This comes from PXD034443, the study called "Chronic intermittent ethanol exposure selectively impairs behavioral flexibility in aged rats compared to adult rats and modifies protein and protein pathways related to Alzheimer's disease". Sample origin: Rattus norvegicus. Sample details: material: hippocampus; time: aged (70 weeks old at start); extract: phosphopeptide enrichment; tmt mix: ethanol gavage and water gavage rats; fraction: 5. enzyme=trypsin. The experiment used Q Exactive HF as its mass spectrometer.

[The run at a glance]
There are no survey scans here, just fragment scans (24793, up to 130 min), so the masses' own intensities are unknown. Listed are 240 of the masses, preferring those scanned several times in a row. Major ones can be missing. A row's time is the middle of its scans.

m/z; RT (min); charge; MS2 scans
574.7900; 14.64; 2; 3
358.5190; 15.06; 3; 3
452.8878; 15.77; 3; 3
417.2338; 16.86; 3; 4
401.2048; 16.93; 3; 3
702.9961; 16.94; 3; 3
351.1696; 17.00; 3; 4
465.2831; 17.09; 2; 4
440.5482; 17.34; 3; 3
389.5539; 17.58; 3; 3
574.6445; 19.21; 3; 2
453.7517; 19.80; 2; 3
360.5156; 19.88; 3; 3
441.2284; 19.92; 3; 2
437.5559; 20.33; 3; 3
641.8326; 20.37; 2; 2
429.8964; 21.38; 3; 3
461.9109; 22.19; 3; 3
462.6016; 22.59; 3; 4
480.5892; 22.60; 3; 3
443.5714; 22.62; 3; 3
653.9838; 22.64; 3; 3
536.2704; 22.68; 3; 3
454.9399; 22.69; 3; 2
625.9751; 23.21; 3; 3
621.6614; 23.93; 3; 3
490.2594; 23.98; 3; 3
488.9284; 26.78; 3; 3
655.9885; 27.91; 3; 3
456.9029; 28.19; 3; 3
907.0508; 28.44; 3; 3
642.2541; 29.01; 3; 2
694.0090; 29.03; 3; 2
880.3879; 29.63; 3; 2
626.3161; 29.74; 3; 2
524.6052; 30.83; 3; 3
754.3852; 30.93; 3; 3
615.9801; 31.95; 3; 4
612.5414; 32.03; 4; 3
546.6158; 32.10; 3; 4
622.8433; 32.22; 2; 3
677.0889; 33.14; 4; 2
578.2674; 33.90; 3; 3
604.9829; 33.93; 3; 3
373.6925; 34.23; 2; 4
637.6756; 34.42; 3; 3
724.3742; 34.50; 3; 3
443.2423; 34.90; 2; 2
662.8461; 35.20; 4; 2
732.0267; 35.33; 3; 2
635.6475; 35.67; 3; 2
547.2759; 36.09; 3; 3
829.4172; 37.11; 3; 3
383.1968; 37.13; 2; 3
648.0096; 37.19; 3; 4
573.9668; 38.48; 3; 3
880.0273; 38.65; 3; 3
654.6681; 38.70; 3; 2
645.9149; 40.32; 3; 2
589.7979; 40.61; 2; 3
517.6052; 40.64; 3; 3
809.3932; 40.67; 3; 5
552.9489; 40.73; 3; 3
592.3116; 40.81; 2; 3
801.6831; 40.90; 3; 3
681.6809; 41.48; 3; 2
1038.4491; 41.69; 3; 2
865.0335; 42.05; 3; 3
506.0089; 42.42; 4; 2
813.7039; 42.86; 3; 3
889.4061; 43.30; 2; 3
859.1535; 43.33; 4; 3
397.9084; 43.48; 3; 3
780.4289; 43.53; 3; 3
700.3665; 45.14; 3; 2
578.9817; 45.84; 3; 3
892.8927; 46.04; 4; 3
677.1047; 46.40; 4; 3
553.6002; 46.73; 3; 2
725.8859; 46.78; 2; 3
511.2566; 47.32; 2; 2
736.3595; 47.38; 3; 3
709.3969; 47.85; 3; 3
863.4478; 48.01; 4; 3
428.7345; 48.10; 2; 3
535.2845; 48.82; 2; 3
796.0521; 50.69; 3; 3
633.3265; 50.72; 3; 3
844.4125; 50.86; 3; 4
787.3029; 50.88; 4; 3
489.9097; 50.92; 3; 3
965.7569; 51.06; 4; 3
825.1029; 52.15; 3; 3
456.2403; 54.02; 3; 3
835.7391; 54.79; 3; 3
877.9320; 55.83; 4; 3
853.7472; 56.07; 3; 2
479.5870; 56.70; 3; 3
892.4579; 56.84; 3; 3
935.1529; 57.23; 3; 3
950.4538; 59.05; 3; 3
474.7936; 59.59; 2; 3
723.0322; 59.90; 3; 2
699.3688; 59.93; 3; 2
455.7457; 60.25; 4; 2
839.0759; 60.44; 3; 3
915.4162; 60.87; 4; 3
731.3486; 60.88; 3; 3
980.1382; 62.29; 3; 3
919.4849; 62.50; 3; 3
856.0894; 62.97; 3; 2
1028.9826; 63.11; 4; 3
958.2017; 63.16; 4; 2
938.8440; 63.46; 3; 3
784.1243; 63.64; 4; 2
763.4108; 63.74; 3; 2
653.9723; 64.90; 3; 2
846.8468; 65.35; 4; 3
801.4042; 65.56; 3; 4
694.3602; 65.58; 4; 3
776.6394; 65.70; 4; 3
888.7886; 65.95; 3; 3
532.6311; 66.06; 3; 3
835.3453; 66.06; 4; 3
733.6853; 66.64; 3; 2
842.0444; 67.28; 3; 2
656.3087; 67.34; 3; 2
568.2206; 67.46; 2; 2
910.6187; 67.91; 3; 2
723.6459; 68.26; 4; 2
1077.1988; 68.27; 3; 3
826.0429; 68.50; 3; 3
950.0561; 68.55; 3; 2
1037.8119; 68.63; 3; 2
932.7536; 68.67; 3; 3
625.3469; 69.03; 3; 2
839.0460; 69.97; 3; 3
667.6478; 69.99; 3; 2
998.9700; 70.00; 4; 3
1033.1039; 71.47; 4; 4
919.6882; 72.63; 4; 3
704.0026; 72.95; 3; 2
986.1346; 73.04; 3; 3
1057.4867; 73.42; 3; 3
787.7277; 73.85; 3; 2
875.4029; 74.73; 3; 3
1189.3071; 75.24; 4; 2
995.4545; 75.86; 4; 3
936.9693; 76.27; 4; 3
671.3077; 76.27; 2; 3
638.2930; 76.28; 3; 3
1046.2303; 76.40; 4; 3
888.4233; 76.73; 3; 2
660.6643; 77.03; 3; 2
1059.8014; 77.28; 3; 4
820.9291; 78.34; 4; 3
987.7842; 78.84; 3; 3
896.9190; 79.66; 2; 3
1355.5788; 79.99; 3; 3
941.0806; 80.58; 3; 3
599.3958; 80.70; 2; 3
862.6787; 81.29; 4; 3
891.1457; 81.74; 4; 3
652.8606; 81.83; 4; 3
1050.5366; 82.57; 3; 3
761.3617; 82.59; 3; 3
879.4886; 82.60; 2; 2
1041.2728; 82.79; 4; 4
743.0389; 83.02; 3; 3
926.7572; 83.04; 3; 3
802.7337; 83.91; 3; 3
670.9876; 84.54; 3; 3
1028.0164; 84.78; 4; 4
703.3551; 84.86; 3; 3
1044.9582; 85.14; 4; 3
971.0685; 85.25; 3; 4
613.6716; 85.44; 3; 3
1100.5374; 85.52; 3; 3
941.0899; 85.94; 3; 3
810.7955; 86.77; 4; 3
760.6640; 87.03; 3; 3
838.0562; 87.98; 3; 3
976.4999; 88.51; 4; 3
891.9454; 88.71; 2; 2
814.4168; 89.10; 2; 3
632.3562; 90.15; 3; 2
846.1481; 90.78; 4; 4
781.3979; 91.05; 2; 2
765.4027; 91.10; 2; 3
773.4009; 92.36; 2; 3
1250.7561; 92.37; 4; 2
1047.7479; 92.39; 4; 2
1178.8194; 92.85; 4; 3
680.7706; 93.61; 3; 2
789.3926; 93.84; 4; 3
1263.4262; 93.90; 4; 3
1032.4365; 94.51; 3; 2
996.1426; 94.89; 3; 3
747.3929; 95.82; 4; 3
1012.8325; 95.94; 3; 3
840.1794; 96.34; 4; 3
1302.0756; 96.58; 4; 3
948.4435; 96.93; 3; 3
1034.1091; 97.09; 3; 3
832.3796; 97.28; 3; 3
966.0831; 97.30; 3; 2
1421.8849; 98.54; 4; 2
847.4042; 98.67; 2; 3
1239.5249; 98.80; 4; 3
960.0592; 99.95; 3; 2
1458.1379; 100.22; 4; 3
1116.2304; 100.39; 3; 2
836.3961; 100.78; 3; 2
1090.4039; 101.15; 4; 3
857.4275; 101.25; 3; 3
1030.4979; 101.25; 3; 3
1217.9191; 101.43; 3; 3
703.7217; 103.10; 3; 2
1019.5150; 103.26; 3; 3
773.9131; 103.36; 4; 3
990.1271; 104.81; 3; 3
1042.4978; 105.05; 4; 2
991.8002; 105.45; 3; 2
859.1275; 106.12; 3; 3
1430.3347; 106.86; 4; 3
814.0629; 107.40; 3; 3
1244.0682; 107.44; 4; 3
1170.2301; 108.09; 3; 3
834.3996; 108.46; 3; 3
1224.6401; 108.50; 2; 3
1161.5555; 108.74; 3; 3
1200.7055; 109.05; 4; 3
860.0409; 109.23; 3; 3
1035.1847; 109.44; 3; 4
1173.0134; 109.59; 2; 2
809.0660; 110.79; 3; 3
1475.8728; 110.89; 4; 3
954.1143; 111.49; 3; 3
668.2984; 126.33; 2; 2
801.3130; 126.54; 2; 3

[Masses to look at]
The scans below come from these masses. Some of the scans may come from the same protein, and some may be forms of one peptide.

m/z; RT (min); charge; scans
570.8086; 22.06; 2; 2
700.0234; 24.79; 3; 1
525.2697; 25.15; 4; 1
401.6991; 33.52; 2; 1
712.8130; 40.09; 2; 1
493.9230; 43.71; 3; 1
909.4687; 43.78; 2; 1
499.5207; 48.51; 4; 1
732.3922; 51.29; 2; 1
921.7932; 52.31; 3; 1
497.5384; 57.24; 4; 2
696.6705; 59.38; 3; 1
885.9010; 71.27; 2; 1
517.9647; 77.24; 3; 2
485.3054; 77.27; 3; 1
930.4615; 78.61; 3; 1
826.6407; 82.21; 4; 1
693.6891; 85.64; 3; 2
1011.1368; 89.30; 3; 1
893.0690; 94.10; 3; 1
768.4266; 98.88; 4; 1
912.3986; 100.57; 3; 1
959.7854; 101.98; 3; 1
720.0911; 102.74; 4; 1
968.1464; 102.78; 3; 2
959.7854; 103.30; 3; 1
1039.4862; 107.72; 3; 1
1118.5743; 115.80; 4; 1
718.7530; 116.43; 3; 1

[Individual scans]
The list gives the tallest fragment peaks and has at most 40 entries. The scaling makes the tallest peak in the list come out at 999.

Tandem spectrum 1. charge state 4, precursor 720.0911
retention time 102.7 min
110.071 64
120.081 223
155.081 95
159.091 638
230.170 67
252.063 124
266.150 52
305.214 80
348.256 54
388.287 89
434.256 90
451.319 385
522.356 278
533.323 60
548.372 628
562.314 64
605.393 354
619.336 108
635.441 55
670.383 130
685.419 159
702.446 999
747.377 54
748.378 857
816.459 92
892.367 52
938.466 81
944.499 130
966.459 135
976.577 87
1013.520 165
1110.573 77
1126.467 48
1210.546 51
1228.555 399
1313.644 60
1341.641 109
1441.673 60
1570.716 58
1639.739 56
Suggested sequence: (tmtpro)-EQGEPVS(ph)PSEDESFSWPGPK(tmtpro) [0.75]; (tmtpro)-EQGEPVSPS(ph)EDESFSWPGPK(tmtpro) [0.10]; (tmtpro)-EQGEPVSPSEDES(ph)FSWPGPK(tmtpro) [0.05]; (tmtpro)-EQGEPVSPSEDESFS(ph)WPGPK(tmtpro) [0.05]
Localization is not certain.
Fragment ions (first sequence): immonium F (120.08), int. PG (155.08), immonium W (159.09), intact tag (305.21), b1 (434.26), y1 (451.32), y2 (548.37), b2 (562.31), y3 (605.39), b3 (619.34), y4-NH3 (685.42), y4 (702.45), b4 (748.38), b6 (944.50), b7-H3PO4 (1013.52), b8-H3PO4 (1110.57), b11-H3PO4 (1441.67), b12-H3PO4 (1570.72)

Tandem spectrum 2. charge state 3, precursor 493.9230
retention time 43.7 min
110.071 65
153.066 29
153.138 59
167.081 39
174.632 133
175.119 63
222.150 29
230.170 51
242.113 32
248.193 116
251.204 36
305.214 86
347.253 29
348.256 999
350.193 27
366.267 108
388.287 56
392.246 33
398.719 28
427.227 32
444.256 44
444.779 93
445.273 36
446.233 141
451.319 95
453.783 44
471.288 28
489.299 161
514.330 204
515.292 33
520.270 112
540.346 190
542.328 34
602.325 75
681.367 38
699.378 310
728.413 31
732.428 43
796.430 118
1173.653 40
Suggested sequence: (tmtpro)-TT(ph)PPPSAPTAR [0.80]; (tmtpro)-T(ph)TPPPSAPTAR [0.20]
Localization is not certain.
Fragment ions (first sequence): y1 (175.12), intact tag (305.21), y7(2+) (350.19), y8(2+) (398.72), y4-NH3 (427.23), y4 (444.26), b2-H3PO4 (489.30), y5 (515.29), y6 (602.33), y7-H2O (681.37), y7 (699.38), y8 (796.43)

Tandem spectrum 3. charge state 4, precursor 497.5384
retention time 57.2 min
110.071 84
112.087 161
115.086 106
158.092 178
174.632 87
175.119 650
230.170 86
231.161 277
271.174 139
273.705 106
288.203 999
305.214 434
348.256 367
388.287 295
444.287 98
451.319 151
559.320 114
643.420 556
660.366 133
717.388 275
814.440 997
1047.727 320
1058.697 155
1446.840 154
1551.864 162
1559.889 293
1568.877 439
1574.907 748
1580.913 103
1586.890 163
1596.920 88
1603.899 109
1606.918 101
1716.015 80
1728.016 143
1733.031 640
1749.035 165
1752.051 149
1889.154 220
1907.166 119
Suggested sequence: (tmtpro)-RLS(ph)K(tmtpro)PGTAAELR [0.99]
Fragment ions: immonium R-NH3 (112.09), y1-NH3 (158.09), y1 (175.12), b1(2+) (231.16), y2-NH3 (271.17), y2 (288.20), intact tag (305.21), y5 (559.32), b3-H3PO4 (643.42), y6 (660.37), y7 (717.39), y8 (814.44)

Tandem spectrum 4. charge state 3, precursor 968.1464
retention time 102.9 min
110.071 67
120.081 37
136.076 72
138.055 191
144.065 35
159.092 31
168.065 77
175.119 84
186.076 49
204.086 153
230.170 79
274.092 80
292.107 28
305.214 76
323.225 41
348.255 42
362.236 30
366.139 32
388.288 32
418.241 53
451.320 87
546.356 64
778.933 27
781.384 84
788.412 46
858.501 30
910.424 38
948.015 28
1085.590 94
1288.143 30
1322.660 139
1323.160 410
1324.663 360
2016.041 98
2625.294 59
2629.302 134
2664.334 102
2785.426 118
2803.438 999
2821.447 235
Suggested sequence: (tmtpro)-GLS(ph)EDTTEETLK(tmtpro)ESFEGSVR [0.80]; (tmtpro)-GLSEDT(ph)TEETLK(tmtpro)ESFEGSVR [0.05]
Localization is not certain.
Fragment ions (first sequence): immonium F (120.08), y1 (175.12), intact tag (305.21), b1 (362.24), y4 (418.24), y11(2+) (778.93), y7 (781.38), b5-H3PO4 (788.41), y8 (910.42), b12-H3PO4(2+) (948.02)

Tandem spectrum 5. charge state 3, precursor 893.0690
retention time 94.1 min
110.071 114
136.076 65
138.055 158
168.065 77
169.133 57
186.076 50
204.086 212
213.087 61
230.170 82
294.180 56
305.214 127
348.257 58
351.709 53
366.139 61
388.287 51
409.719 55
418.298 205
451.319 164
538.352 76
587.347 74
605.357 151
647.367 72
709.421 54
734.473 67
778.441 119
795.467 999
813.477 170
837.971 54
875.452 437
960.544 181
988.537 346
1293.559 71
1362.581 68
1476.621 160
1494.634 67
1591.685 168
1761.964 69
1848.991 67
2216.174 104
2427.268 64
Suggested sequence: (tmtpro)-LNDNGGLPPVSVDTEES(ph)HDSNP [0.25]; (tmtpro)-LNDNGGLPPVSVDTEESHDS(ph)NP [0.15]; (tmtpro)-LNDNGGLPPVS(ph)VDTEESHDSNP [0.10]; (tmtpro)-LNDNGGLPPVSVDT(ph)EESHDSNP [0.10]
Localization is not certain.
Fragment ions (first sequence): immonium H (110.07), y2-NH3 (213.09), int. PPV (294.18), intact tag (305.21), b1 (418.30), b3 (647.37), b6 (875.45), a7 (960.54), b7 (988.54), y14-H3PO4 (1494.63), y15-H3PO4 (1591.69)

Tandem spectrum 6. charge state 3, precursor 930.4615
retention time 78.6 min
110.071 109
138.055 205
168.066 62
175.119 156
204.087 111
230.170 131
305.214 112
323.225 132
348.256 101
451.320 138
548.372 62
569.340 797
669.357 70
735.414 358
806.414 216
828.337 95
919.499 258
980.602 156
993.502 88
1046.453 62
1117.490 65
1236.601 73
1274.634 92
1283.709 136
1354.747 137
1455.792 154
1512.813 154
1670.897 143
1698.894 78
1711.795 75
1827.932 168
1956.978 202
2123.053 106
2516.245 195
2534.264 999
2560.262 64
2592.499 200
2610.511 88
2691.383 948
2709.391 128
Suggested sequence: (tmtpro)-QK(tmtpro)DSSEATGWEEPS(ph)PPSIR [0.99]
Fragment ions: y1 (175.12), intact tag (305.21), y5 (569.34), b7-NH3(2+) (669.36), y7-H3PO4 (735.41), b3 (980.60), y9-H3PO4 (993.50), y11-H3PO4 (1236.60), b6 (1283.71), b7 (1354.75), b8 (1455.79), b9 (1512.81), a10 (1670.90), b10 (1698.89), y16-H3PO4 (1711.80), b11 (1827.93), b12 (1956.98), b14-H3PO4 (2123.05)

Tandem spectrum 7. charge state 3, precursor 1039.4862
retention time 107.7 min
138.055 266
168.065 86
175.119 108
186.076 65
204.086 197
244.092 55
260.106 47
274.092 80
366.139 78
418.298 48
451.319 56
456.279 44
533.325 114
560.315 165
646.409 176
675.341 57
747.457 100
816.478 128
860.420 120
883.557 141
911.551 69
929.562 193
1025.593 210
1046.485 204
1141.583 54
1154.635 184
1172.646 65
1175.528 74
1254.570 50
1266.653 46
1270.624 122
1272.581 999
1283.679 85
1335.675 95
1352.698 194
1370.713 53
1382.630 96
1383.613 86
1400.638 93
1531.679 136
Suggested sequence: (tmtpro)-LDLTS(ph)LNEESVMQPEGENADSQAVR [0.98]
Fragment ions: y1 (175.12), int. NE (244.09), int. MQ (260.11), b1 (418.30), b2 (533.33), y5 (560.32), b3 (646.41), y6 (675.34), b4 (747.46), b5-H3PO4 (816.48), y8 (860.42), b6-H3PO4 (929.56), y10 (1046.49), b7 (1141.58), b8-H3PO4 (1172.65), y11 (1175.53), y12-H2O (1254.57), b8 (1270.62), y12 (1272.58), b9-NH3 (1382.63), y13-NH3 (1383.61), y13 (1400.64), y14 (1531.68)

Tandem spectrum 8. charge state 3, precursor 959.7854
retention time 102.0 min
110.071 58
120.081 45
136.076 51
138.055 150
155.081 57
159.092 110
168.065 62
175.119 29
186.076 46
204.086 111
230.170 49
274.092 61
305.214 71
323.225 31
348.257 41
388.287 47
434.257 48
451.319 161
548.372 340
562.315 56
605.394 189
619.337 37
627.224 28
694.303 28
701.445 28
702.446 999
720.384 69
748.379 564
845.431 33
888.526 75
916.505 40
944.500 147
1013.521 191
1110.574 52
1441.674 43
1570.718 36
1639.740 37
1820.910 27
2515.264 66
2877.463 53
Suggested sequence: (tmtpro)-EQGEPVS(ph)PSEDESFSWPGPK(tmtpro) [0.90]
Fragment ions: immonium F (120.08), int. PG (155.08), immonium W (159.09), intact tag (305.21), b1 (434.26), y1 (451.32), y2 (548.37), b2 (562.32), y3 (605.39), b3 (619.34), y4 (702.45), a4 (720.38), b4 (748.38), b5 (845.43), y5 (888.53), a6 (916.51), b6 (944.50), b7-H3PO4 (1013.52), b8-H3PO4 (1110.57), b11-H3PO4 (1441.67), b12-H3PO4 (1570.72)

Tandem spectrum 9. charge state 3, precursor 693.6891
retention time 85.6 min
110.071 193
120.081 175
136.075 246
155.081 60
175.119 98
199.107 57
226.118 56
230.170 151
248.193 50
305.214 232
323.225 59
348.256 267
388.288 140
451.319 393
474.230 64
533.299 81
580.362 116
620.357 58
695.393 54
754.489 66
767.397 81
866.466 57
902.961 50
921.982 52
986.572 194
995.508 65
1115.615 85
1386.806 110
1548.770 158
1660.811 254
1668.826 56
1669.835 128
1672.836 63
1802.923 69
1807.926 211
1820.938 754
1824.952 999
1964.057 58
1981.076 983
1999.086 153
Suggested sequence: (tmtpro)-NNFSVEYS(ph)FRK(tmtpro) [0.99]
Fragment ions: immonium F (120.08), immonium Y (136.08), intact tag (305.21), y1 (451.32), b2 (533.30), y3 (754.49), b4 (767.40), b5 (866.47), y5-H3PO4 (986.57), b6 (995.51), y6-H3PO4 (1115.62), y10 (1660.81)

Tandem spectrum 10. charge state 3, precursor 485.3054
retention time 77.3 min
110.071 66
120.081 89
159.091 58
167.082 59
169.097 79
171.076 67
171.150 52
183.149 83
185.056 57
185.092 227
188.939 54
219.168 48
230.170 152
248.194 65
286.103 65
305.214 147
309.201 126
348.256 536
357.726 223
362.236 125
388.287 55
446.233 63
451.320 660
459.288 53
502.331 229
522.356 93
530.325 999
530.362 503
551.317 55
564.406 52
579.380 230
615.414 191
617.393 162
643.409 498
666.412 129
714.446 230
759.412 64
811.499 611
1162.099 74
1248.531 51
Suggested sequence: (tmtpro)-GPALPPK(tmtpro)S(-h2o)P [0.85]
Fragment ions: y2-H2O (167.08), int. PA (169.10), y2 (185.09), intact tag (305.21), y3(2+) (309.20), y4(2+) (357.73), b1 (362.24), b2 (459.29), a3 (502.33), b3 (530.33), int. PK(tmtpro) (530.36), a4 (615.41), y3 (617.39), b4 (643.41), y4 (714.45), y5 (811.50)

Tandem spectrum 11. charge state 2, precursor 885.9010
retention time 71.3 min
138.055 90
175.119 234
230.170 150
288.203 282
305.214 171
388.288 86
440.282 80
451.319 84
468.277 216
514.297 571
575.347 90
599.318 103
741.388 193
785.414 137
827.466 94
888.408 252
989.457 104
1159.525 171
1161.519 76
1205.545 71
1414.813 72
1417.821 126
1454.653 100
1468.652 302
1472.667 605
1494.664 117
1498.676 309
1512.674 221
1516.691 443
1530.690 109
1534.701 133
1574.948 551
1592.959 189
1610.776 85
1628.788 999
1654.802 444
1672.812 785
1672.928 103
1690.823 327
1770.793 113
Suggested sequence: (tmtpro)-YMSSDTTS(ph)PELR [0.90]; (tmtpro)-YMSSDTT(ph)SPELR [0.05]
Localization is not certain.
Fragment ions (first sequence): y1 (175.12), y2 (288.20), intact tag (305.21), a1 (440.28), b1 (468.28), y4 (514.30), b2 (599.32), y7-H3PO4 (785.41), b5 (888.41), b6 (989.46), b8-H3PO4 (1159.53), y11-H3PO4 (1205.55), p (1770.79)

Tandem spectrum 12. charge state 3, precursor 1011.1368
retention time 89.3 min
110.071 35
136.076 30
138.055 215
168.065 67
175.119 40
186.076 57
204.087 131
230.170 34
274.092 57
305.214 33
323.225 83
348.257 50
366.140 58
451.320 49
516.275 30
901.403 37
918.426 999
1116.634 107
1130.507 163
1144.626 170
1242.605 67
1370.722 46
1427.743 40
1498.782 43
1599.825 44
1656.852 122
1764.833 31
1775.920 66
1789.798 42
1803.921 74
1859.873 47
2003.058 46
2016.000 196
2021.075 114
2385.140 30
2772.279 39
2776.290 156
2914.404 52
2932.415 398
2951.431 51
Suggested sequence: (tmtpro)-EDSRGS(ph)LIPEGATGFPDPGSTGENTR [0.60]; (tmtpro)-EDS(ph)RGSLIPEGATGFPDPGSTGENTR [0.30]
Localization is not certain.
Fragment ions (first sequence): y1 (175.12), intact tag (305.21), b7-H3PO4(2+) (516.28), y9-NH3 (901.40), y9 (918.43), y11 (1130.51), b8-H3PO4 (1144.63), b8 (1242.61), b10-H3PO4 (1370.72), b11-H3PO4 (1427.74), b12-H3PO4 (1498.78), b13-H3PO4 (1599.83), b14-H3PO4 (1656.85), y18 (1789.80), b15-H3PO4 (1803.92), y24-H3PO4 (2385.14)

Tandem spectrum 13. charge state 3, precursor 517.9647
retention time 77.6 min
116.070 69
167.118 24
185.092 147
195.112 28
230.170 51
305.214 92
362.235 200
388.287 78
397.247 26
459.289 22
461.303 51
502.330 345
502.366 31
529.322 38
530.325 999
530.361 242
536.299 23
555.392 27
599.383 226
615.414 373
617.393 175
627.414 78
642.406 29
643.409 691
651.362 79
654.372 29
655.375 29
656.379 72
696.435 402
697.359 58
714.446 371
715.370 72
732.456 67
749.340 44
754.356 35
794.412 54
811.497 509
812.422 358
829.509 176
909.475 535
Compared with scan 10, this peptide measures about 97.98 Da heavier. The peaks in common include scan 10's b1, b2, b3 and b4. Moved by the same mass: that scan's y3 to 715.37, y4 to 812.42, y5 to 909.48.
Suggested sequence: (tmtpro)-GPALPPK(tmtpro)S(ph)P [0.99]
Fragment ions: y1 (116.07), int. PP-CO (167.12), y2-H3PO4 (185.09), int. PP (195.11), intact tag (305.21), b1 (362.24), b2 (459.29), a3 (502.33), int. PK(tmtpro)-CO (502.37), b3 (530.33), int. PK(tmtpro) (530.36), a4 (615.41), y3-H3PO4 (617.39), int. PPK(tmtpro) (627.41), b4 (643.41), y3-H2O (697.36), y4-H3PO4 (714.45), y3 (715.37), y4-H2O (794.41), y5-H3PO4 (811.50), y4 (812.42), y5 (909.48)

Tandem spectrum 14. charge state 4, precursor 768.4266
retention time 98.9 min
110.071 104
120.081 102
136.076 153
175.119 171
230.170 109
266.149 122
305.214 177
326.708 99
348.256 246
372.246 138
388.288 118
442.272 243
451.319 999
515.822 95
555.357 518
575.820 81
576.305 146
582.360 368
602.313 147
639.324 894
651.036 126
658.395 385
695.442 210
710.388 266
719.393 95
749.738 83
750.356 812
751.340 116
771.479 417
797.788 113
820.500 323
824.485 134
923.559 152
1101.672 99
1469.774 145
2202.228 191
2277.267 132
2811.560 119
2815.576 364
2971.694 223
Suggested sequence: (tmtpro)-RQS(ph)IPEEFK(tmtpro)GSTVVELMK(tmtpro) [0.75]; (tmtpro)-RQSIPEEFK(tmtpro)GS(ph)TVVELMK(tmtpro) [0.10]; (tmtpro)-RQSIPEEFK(tmtpro)GST(ph)VVELMK(tmtpro) [0.05]
Localization is not certain.
Fragment ions (first sequence): immonium F (120.08), intact tag (305.21), y1 (451.32), y2 (582.36), b3-H3PO4 (658.40), y3 (695.44), b14(3+) (749.74), b4-H3PO4 (771.48), y4 (824.49), y5 (923.56), y14 (2202.23)

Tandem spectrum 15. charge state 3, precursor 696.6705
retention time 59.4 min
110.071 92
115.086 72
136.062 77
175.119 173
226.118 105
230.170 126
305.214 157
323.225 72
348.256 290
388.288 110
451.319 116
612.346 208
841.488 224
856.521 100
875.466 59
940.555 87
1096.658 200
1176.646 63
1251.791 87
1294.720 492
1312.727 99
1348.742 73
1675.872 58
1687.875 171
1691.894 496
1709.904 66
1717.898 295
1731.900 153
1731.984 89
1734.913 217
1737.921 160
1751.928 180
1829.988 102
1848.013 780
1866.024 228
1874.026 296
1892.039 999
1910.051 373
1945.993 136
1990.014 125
Suggested sequence: (tmtpro)-S(ph)TS(ph)HDRVPQSIQIR [0.50]; (tmtpro)-S(ph)T(ph)SHDRVPQSIQIR [0.25]; (tmtpro)-ST(ph)S(ph)HDRVPQSIQIR [0.15]
Localization is not certain.
Fragment ions (first sequence): immonium H (110.07), y1 (175.12), intact tag (305.21), y7 (841.49), y8 (940.56), y9 (1096.66), y11 (1348.74)

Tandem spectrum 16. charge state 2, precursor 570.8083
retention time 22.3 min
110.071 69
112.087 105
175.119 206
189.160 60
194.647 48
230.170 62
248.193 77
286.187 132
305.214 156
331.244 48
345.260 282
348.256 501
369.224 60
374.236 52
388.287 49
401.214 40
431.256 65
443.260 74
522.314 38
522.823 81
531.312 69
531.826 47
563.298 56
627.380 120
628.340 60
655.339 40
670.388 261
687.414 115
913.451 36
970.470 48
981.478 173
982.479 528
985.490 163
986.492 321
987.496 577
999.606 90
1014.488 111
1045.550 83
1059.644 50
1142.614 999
Suggested sequence: unassigned

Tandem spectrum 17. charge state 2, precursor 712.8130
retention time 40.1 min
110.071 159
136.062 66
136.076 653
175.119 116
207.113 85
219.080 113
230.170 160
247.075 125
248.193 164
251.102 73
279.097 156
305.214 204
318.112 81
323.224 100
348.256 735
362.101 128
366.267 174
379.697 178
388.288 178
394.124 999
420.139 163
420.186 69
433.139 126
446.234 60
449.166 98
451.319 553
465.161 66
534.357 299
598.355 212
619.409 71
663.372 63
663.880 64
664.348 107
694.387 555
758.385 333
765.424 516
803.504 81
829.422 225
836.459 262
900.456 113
Suggested sequence: YDDMAAC(cam)M(ox)K(tmtpro) [0.99]
Fragment ions: immonium Y (136.08), a2 (251.10), b2 (279.10), intact tag (305.21), int. DMA (318.11), int. DDM (362.10), b3 (394.12), int. DDMA (433.14), y1 (451.32), y2-CH4SO (534.36), y2 (598.36), y3-CH4SO (694.39), y3 (758.39), y4-CH4SO (765.42), y4 (829.42), y5-CH4SO (836.46), y5 (900.46)

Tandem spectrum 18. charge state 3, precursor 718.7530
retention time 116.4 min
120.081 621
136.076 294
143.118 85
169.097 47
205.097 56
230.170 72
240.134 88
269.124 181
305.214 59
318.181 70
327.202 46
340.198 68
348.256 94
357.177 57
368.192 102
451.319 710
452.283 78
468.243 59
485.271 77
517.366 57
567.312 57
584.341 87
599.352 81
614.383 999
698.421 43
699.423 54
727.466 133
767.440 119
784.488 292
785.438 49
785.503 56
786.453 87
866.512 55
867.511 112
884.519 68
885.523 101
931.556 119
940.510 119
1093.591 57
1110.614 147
Suggested sequence: VSALNVLQDLGLFGLYK(tmtpro) [0.99]
Fragment ions: immonium F (120.08), immonium Y (136.08), b2-H2O (169.10), int. FG (205.10), b3-H2O (240.13), intact tag (305.21), int. GLF (318.18), int. LNV (327.20), int. LQD (357.18), y1 (451.32), b5-NH3 (468.24), b5 (485.27), b6-NH3 (567.31), b6 (584.34), y2 (614.38), y3 (727.47), y4 (784.49), y5 (931.56), b9 (940.51), b11-NH3 (1093.59), b11 (1110.61)

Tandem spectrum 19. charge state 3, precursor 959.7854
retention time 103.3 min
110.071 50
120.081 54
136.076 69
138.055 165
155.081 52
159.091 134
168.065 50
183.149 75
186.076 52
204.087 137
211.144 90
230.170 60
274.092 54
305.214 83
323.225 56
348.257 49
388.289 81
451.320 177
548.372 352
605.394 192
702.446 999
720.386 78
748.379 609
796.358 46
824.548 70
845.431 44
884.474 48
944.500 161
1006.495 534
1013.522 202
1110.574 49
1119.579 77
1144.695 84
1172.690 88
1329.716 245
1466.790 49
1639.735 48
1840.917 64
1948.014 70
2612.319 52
Same precursor as scan 8. The peaks in common include scan 8's b4, b5, b6, y1, y2, y3 and y4.
Suggested sequence: (tmtpro)-EQGEPVS(ph)PSEDESFSWPGPK(tmtpro) [0.70]; (tmtpro)-EQGEPVSPSEDESFS(ph)WPGPK(tmtpro) [0.10]; (tmtpro)-EQGEPVSPSEDES(ph)FSWPGPK(tmtpro) [0.05]
Localization is not certain.
Fragment ions (first sequence): immonium F (120.08), int. PG (155.08), immonium W (159.09), intact tag (305.21), y1 (451.32), y2 (548.37), y3 (605.39), y4 (702.45), a4 (720.39), b4 (748.38), b5 (845.43), b6 (944.50), b7-H3PO4 (1013.52), b8-H3PO4 (1110.57)

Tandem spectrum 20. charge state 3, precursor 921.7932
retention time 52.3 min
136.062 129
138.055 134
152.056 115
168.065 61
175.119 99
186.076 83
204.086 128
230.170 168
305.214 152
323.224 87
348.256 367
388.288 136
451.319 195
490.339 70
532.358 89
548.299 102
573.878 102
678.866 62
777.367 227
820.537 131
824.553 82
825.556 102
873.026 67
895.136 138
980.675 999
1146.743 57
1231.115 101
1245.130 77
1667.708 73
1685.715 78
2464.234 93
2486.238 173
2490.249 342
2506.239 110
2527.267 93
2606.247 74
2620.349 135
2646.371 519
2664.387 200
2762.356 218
Suggested sequence: (tmtpro)-GADNDGSGSESGYTT(ph)PK(tmtpro)K(tmtpro) [0.75]; (tmtpro)-GADNDGS(ph)GSESGYTTPK(tmtpro)K(tmtpro) [0.05]
Localization is not certain.
Fragment ions (first sequence): intact tag (305.21), y1 (451.32), y4-H3PO4(2+) (532.36), b3 (548.30), b5 (777.37), y3 (980.68), b15-H3PO4 (1685.72)

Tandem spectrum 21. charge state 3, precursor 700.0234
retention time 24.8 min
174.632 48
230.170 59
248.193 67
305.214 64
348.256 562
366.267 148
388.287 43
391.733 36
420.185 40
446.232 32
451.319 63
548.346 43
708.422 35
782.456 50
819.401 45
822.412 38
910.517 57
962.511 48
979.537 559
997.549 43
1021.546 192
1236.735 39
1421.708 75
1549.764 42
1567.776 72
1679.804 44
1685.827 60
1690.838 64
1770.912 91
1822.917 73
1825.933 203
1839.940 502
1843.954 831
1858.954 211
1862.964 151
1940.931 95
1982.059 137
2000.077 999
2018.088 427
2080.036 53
Suggested sequence: (tmtpro)-SRPHQS(ph)PSEEQK(tmtpro) [0.95]
Fragment ions: intact tag (305.21), b4(2+) (391.73), y1 (451.32), b2 (548.35), y3 (708.42), b4 (782.46), b5 (910.52), b6-H3PO4 (979.54), y6 (1021.55), b10-H3PO4 (1421.71), b11-H3PO4 (1549.76)

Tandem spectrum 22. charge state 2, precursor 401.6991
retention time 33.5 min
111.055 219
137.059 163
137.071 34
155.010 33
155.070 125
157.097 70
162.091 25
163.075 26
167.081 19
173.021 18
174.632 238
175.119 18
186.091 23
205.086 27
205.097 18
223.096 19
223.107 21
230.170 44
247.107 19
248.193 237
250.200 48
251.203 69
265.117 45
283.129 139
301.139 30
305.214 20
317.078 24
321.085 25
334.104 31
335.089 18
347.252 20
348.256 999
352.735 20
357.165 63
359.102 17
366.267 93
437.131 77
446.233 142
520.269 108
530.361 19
Suggested sequence: unidentified

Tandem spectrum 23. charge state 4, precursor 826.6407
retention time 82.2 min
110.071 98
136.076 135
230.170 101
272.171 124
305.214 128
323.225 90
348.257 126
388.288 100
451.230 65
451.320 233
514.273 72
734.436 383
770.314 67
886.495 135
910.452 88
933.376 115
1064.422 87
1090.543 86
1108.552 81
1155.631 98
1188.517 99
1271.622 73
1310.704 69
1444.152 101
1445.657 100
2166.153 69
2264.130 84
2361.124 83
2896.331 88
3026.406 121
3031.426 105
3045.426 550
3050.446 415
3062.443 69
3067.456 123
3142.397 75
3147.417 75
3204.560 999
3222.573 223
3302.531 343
Suggested sequence: (tmtpro)-EEATY(ph)GVWAERDSDEERPSFGGK(tmtpro) [0.45]; (tmtpro)-EEAT(ph)YGVWAERDSDEERPSFGGK(tmtpro) [0.10]
Localization is not certain.
Fragment ions (first sequence): immonium Y (136.08), intact tag (305.21), y1 (451.32), y9 (1310.70)

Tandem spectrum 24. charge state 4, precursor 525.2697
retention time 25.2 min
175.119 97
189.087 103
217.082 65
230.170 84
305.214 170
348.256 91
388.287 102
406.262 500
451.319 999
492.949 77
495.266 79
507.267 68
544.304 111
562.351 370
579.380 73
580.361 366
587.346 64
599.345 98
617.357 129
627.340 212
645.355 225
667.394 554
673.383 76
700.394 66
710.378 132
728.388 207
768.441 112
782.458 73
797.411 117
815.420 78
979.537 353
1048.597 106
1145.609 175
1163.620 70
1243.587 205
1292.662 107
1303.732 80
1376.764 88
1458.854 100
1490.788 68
Suggested sequence: (tmtpro)-SRPHQS(ph)PSEEQK(tmtpro) [0.90]; (tmtpro)-SRPHQSPS(ph)EEQK(tmtpro) [0.10]
Localization is not certain.
Fragment ions (first sequence): intact tag (305.21), y1 (451.32), y2-NH3 (562.35), y2 (579.38), b4 (782.46), b6-H3PO4 (979.54), b8-H3PO4 (1163.62), b8-H2O (1243.59), b9-H3PO4 (1292.66)

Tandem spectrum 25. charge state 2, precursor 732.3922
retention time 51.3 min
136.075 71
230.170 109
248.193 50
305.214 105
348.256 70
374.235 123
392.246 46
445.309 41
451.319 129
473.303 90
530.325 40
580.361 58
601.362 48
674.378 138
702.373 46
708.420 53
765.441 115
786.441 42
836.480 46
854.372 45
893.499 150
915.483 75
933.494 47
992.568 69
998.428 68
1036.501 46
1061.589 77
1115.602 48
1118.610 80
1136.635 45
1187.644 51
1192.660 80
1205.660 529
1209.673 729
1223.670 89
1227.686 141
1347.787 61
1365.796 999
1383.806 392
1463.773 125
Suggested sequence: (tmtpro)-S(ph)VGAGGAEK(tmtpro) [0.99]
Fragment ions: intact tag (305.21), y1 (451.32), b2-H3PO4 (473.30), b3-H3PO4 (530.33), y2 (580.36), b4-H3PO4 (601.36), y4 (708.42), y5 (765.44), b7-H3PO4 (786.44), y6 (836.48), y7 (893.50), b8-H3PO4 (915.48), y8 (992.57), p (1463.77)

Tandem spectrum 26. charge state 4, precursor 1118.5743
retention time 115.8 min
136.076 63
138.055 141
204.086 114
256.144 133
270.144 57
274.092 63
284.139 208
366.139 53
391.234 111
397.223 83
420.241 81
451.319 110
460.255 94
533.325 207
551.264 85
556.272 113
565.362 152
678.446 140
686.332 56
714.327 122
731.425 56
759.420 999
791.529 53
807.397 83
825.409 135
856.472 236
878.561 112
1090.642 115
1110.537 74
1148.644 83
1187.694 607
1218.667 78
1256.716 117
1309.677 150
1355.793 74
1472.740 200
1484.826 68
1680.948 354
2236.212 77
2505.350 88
Suggested sequence: (tmtpro)-DIPEPPPVC(cam)YPWLPATPSATAQPVEVS(ph)PPDSLLNK(tmtpro) [0.99]
Fragment ions: immonium Y (136.08), int. PW-CO (256.14), int. PAT (270.14), int. PW (284.14), int. PPPV (391.23), int. PWL (397.22), b1 (420.24), y1 (451.32), b2 (533.33), int. PPPVC(cam) (551.26), int. PSATAQ (556.27), y2 (565.36), y3 (678.45), int. PPPVC(cam)Y (714.33), a4 (731.43), b4 (759.42), y4 (791.53), b5 (856.47), y5 (878.56), y7 (1090.64), y8 (1187.69), y9-H3PO4 (1256.72), b9 (1309.68), y10-H3PO4 (1355.79), b10 (1472.74), y11-H3PO4 (1484.83), y13-H3PO4 (1680.95), y19-H3PO4 (2236.21), y22-H3PO4 (2505.35)

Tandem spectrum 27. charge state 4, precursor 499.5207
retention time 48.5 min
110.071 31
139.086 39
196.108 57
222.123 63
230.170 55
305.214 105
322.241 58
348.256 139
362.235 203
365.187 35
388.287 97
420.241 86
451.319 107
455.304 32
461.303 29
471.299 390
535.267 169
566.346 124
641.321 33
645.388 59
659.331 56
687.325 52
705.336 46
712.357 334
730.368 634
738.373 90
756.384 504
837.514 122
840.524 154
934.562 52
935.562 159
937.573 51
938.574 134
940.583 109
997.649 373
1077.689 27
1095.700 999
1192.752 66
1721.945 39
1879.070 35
Suggested sequence: (tmtpro)-DDTS(ph)PPK(tmtpro)DK(tmtpro) [0.90]; (tmtpro)-DDT(ph)SPPK(tmtpro)DK(tmtpro) [0.10]
Localization is not certain.
Fragment ions (first sequence): intact tag (305.21), b1 (420.24), y1 (451.32), b2 (535.27), y2 (566.35), int. PK(tmtpro)D (645.39), b4-H3PO4 (705.34), y4-H2O (1077.69), y4 (1095.70), y5 (1192.75)

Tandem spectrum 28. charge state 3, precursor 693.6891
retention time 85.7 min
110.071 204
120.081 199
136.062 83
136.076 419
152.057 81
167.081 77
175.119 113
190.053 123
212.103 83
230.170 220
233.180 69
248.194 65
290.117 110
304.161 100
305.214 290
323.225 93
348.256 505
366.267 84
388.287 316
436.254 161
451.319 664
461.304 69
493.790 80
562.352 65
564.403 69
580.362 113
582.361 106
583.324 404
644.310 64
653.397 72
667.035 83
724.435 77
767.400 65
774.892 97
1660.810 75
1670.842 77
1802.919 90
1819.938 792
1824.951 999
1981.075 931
The same precursor as scan 9 and at about the same time. The peaks in common include that scan's b4, y1 and y10.
Suggested sequence: (tmtpro)-NNFSVEYS(ph)FRK(tmtpro) [0.80]; (tmtpro)-NNFSVEY(ph)SFRK(tmtpro) [0.10]
Localization is not certain.
Fragment ions (first sequence): immonium F (120.08), immonium Y (136.08), intact tag (305.21), y1 (451.32), y5-H3PO4(2+) (493.79), b4 (767.40), y10 (1660.81)

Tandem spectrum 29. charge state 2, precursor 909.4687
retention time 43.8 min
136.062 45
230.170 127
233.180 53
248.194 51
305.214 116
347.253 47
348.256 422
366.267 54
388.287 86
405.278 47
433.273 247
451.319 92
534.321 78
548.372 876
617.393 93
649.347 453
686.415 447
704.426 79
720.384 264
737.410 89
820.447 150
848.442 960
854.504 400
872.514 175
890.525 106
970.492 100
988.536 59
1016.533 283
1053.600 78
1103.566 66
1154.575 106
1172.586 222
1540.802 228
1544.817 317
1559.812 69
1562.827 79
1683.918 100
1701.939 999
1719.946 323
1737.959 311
Suggested sequence: (tmtpro)-QTDAQPASS(ph)PK(tmtpro) [0.99]
Fragment ions: intact tag (305.21), a1 (405.28), b1 (433.27), y1 (451.32), b2 (534.32), y2 (548.37), y3-H3PO4 (617.39), b3 (649.35), y4-H3PO4 (704.43), b4 (720.38), a5 (820.45), b5 (848.44), y6-H3PO4 (872.51), y6 (970.49), a7 (988.54), b7 (1016.53), b8 (1103.57), b9-H3PO4 (1172.59)

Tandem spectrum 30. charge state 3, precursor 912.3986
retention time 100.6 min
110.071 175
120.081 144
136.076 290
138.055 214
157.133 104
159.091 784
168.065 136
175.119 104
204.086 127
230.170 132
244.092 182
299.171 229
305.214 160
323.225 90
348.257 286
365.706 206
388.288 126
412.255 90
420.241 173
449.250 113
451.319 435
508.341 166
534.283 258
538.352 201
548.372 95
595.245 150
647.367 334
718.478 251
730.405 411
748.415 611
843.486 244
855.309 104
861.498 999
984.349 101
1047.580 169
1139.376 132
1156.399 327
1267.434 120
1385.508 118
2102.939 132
Suggested sequence: (tmtpro)-DNLTLWTSDTQGDEAEAGEGGEN + a sodium ion in place of a proton (+21.982 Da) (site open) [0.40]
Fragment ions: immonium W (159.09), y2-H2O (244.09), intact tag (305.21), b1 (420.24), b2 (534.28), b3 (647.37), b4-H2O (730.41), b4 (748.42), b5-H2O (843.49), y9 (855.31), b5 (861.50), y10 (984.35), b6 (1047.58), y12-NH3 (1139.38), y12 (1156.40), y13-NH3 (1267.43), y14 (1385.51)

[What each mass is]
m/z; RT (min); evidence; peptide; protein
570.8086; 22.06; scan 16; not assigned; -
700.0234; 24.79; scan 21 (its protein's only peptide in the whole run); (tmtpro)-SRPHQS(ph)PSEEQK(tmtpro); Cir1 (rests on one peptide)
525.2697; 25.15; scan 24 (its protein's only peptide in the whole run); (tmtpro)-SRPHQS(ph)PSEEQK(tmtpro) (site uncertain); Cir1 (rests on one peptide)
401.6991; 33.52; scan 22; not assigned; -
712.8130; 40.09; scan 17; YDDMAAC(cam)M(ox)K(tmtpro); Ywhaz
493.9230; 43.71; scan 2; (tmtpro)-TT(ph)PPPSAPTAR (site uncertain); Arhgap21
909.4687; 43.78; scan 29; (tmtpro)-QTDAQPASS(ph)PK(tmtpro); Grip1
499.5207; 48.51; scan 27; (tmtpro)-DDTS(ph)PPK(tmtpro)DK(tmtpro) (site uncertain); Arhgap21
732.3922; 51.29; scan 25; (tmtpro)-S(ph)VGAGGAEK(tmtpro); Rps6kc1
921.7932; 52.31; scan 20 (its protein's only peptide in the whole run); (tmtpro)-GADNDGSGSESGYTT(ph)PK(tmtpro)K(tmtpro) (uncertain); Nufip2, if the peptide is right (rests on one peptide)
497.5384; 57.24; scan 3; (tmtpro)-RLS(ph)K(tmtpro)PGTAAELR; Dock11
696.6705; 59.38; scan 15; (tmtpro)-S(ph)TS(ph)HDRVPQSIQIR (site uncertain); Arhgap21
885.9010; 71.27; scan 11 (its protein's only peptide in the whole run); (tmtpro)-YMSSDTTS(ph)PELR (site uncertain); Sin3a (rests on one peptide)
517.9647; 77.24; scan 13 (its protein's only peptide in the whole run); (tmtpro)-GPALPPK(tmtpro)S(ph)P; Zwint (rests on one peptide)
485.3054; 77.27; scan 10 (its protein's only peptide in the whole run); (tmtpro)-GPALPPK(tmtpro)S(-h2o)P; Zwint (rests on one peptide)
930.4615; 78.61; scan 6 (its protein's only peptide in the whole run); (tmtpro)-QK(tmtpro)DSSEATGWEEPS(ph)PPSIR; Tnrc6c (rests on one peptide)
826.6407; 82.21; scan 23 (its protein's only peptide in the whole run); (tmtpro)-EEATY(ph)GVWAERDSDEERPSFGGK(tmtpro) (only a guess); Tfip11, if the peptide is right (rests on one peptide)
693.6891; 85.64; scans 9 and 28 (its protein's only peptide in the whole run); (tmtpro)-NNFSVEYS(ph)FRK(tmtpro); Lingo3 (rests on one peptide)
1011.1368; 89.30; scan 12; (tmtpro)-EDSRGS(ph)LIPEGATGFPDPGSTGENTR (site uncertain); Dock11
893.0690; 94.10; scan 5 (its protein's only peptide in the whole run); (tmtpro)-LNDNGGLPPVSVDTEES(ph)HDSNP (only a guess); Sept3, if the peptide is right (rests on one peptide)
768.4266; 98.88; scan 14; (tmtpro)-RQS(ph)IPEEFK(tmtpro)GSTVVELMK(tmtpro) (site uncertain); Grip1
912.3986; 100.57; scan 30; (tmtpro)-DNLTLWTSDTQGDEAEAGEGGEN with a sodium ion in place of a proton (+21.982 Da); the site is not settled (only a guess); Ywhaz, if the peptide is right
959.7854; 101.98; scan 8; (tmtpro)-EQGEPVS(ph)PSEDESFSWPGPK(tmtpro); Arhgap21
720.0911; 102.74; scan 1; (tmtpro)-EQGEPVS(ph)PSEDESFSWPGPK(tmtpro) (site uncertain); Arhgap21
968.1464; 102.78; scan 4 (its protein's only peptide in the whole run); (tmtpro)-GLS(ph)EDTTEETLK(tmtpro)ESFEGSVR (site uncertain); Ncl (rests on one peptide)
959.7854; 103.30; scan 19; (tmtpro)-EQGEPVS(ph)PSEDESFSWPGPK(tmtpro) (site uncertain); Arhgap21
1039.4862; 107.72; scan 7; (tmtpro)-LDLTS(ph)LNEESVMQPEGENADSQAVR; Rps6kc1
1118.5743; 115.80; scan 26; (tmtpro)-DIPEPPPVC(cam)YPWLPATPSATAQPVEVS(ph)PPDSLLNK(tmtpro); Arhgap21
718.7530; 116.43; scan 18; VSALNVLQDLGLFGLYK(tmtpro); Slc25a12

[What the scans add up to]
- Scans 1, 2, 8, 15, 19, 26 and 27: 5 peptides of Rho GTPase-activating protein 21 (Arhgap21, A0A8I6GDA1). These scans cover residues 34-53, 199-233, 321-331, 444-457 and 1144-1152 of its 1981 residues.
- Scans 3 and 12: 2 peptides of Dedicator of cytokinesis 11 (Dock11, A0A0G2JV16). These scans cover residues 10-21 and 1248-1273 of its 2086 residues.
- Scans 7 and 25: 2 peptides of Ribosomal protein S6 kinase delta-1 (Rps6kc1, A0A0G2KB60). These scans cover residues 523-547 and 851-859 of its 1045 residues.
- Scans 14 and 29: 2 peptides of Glutamate receptor-interacting protein 1 (Grip1, P97879). These scans cover residues 41-58 and 753-763 of its 1112 residues.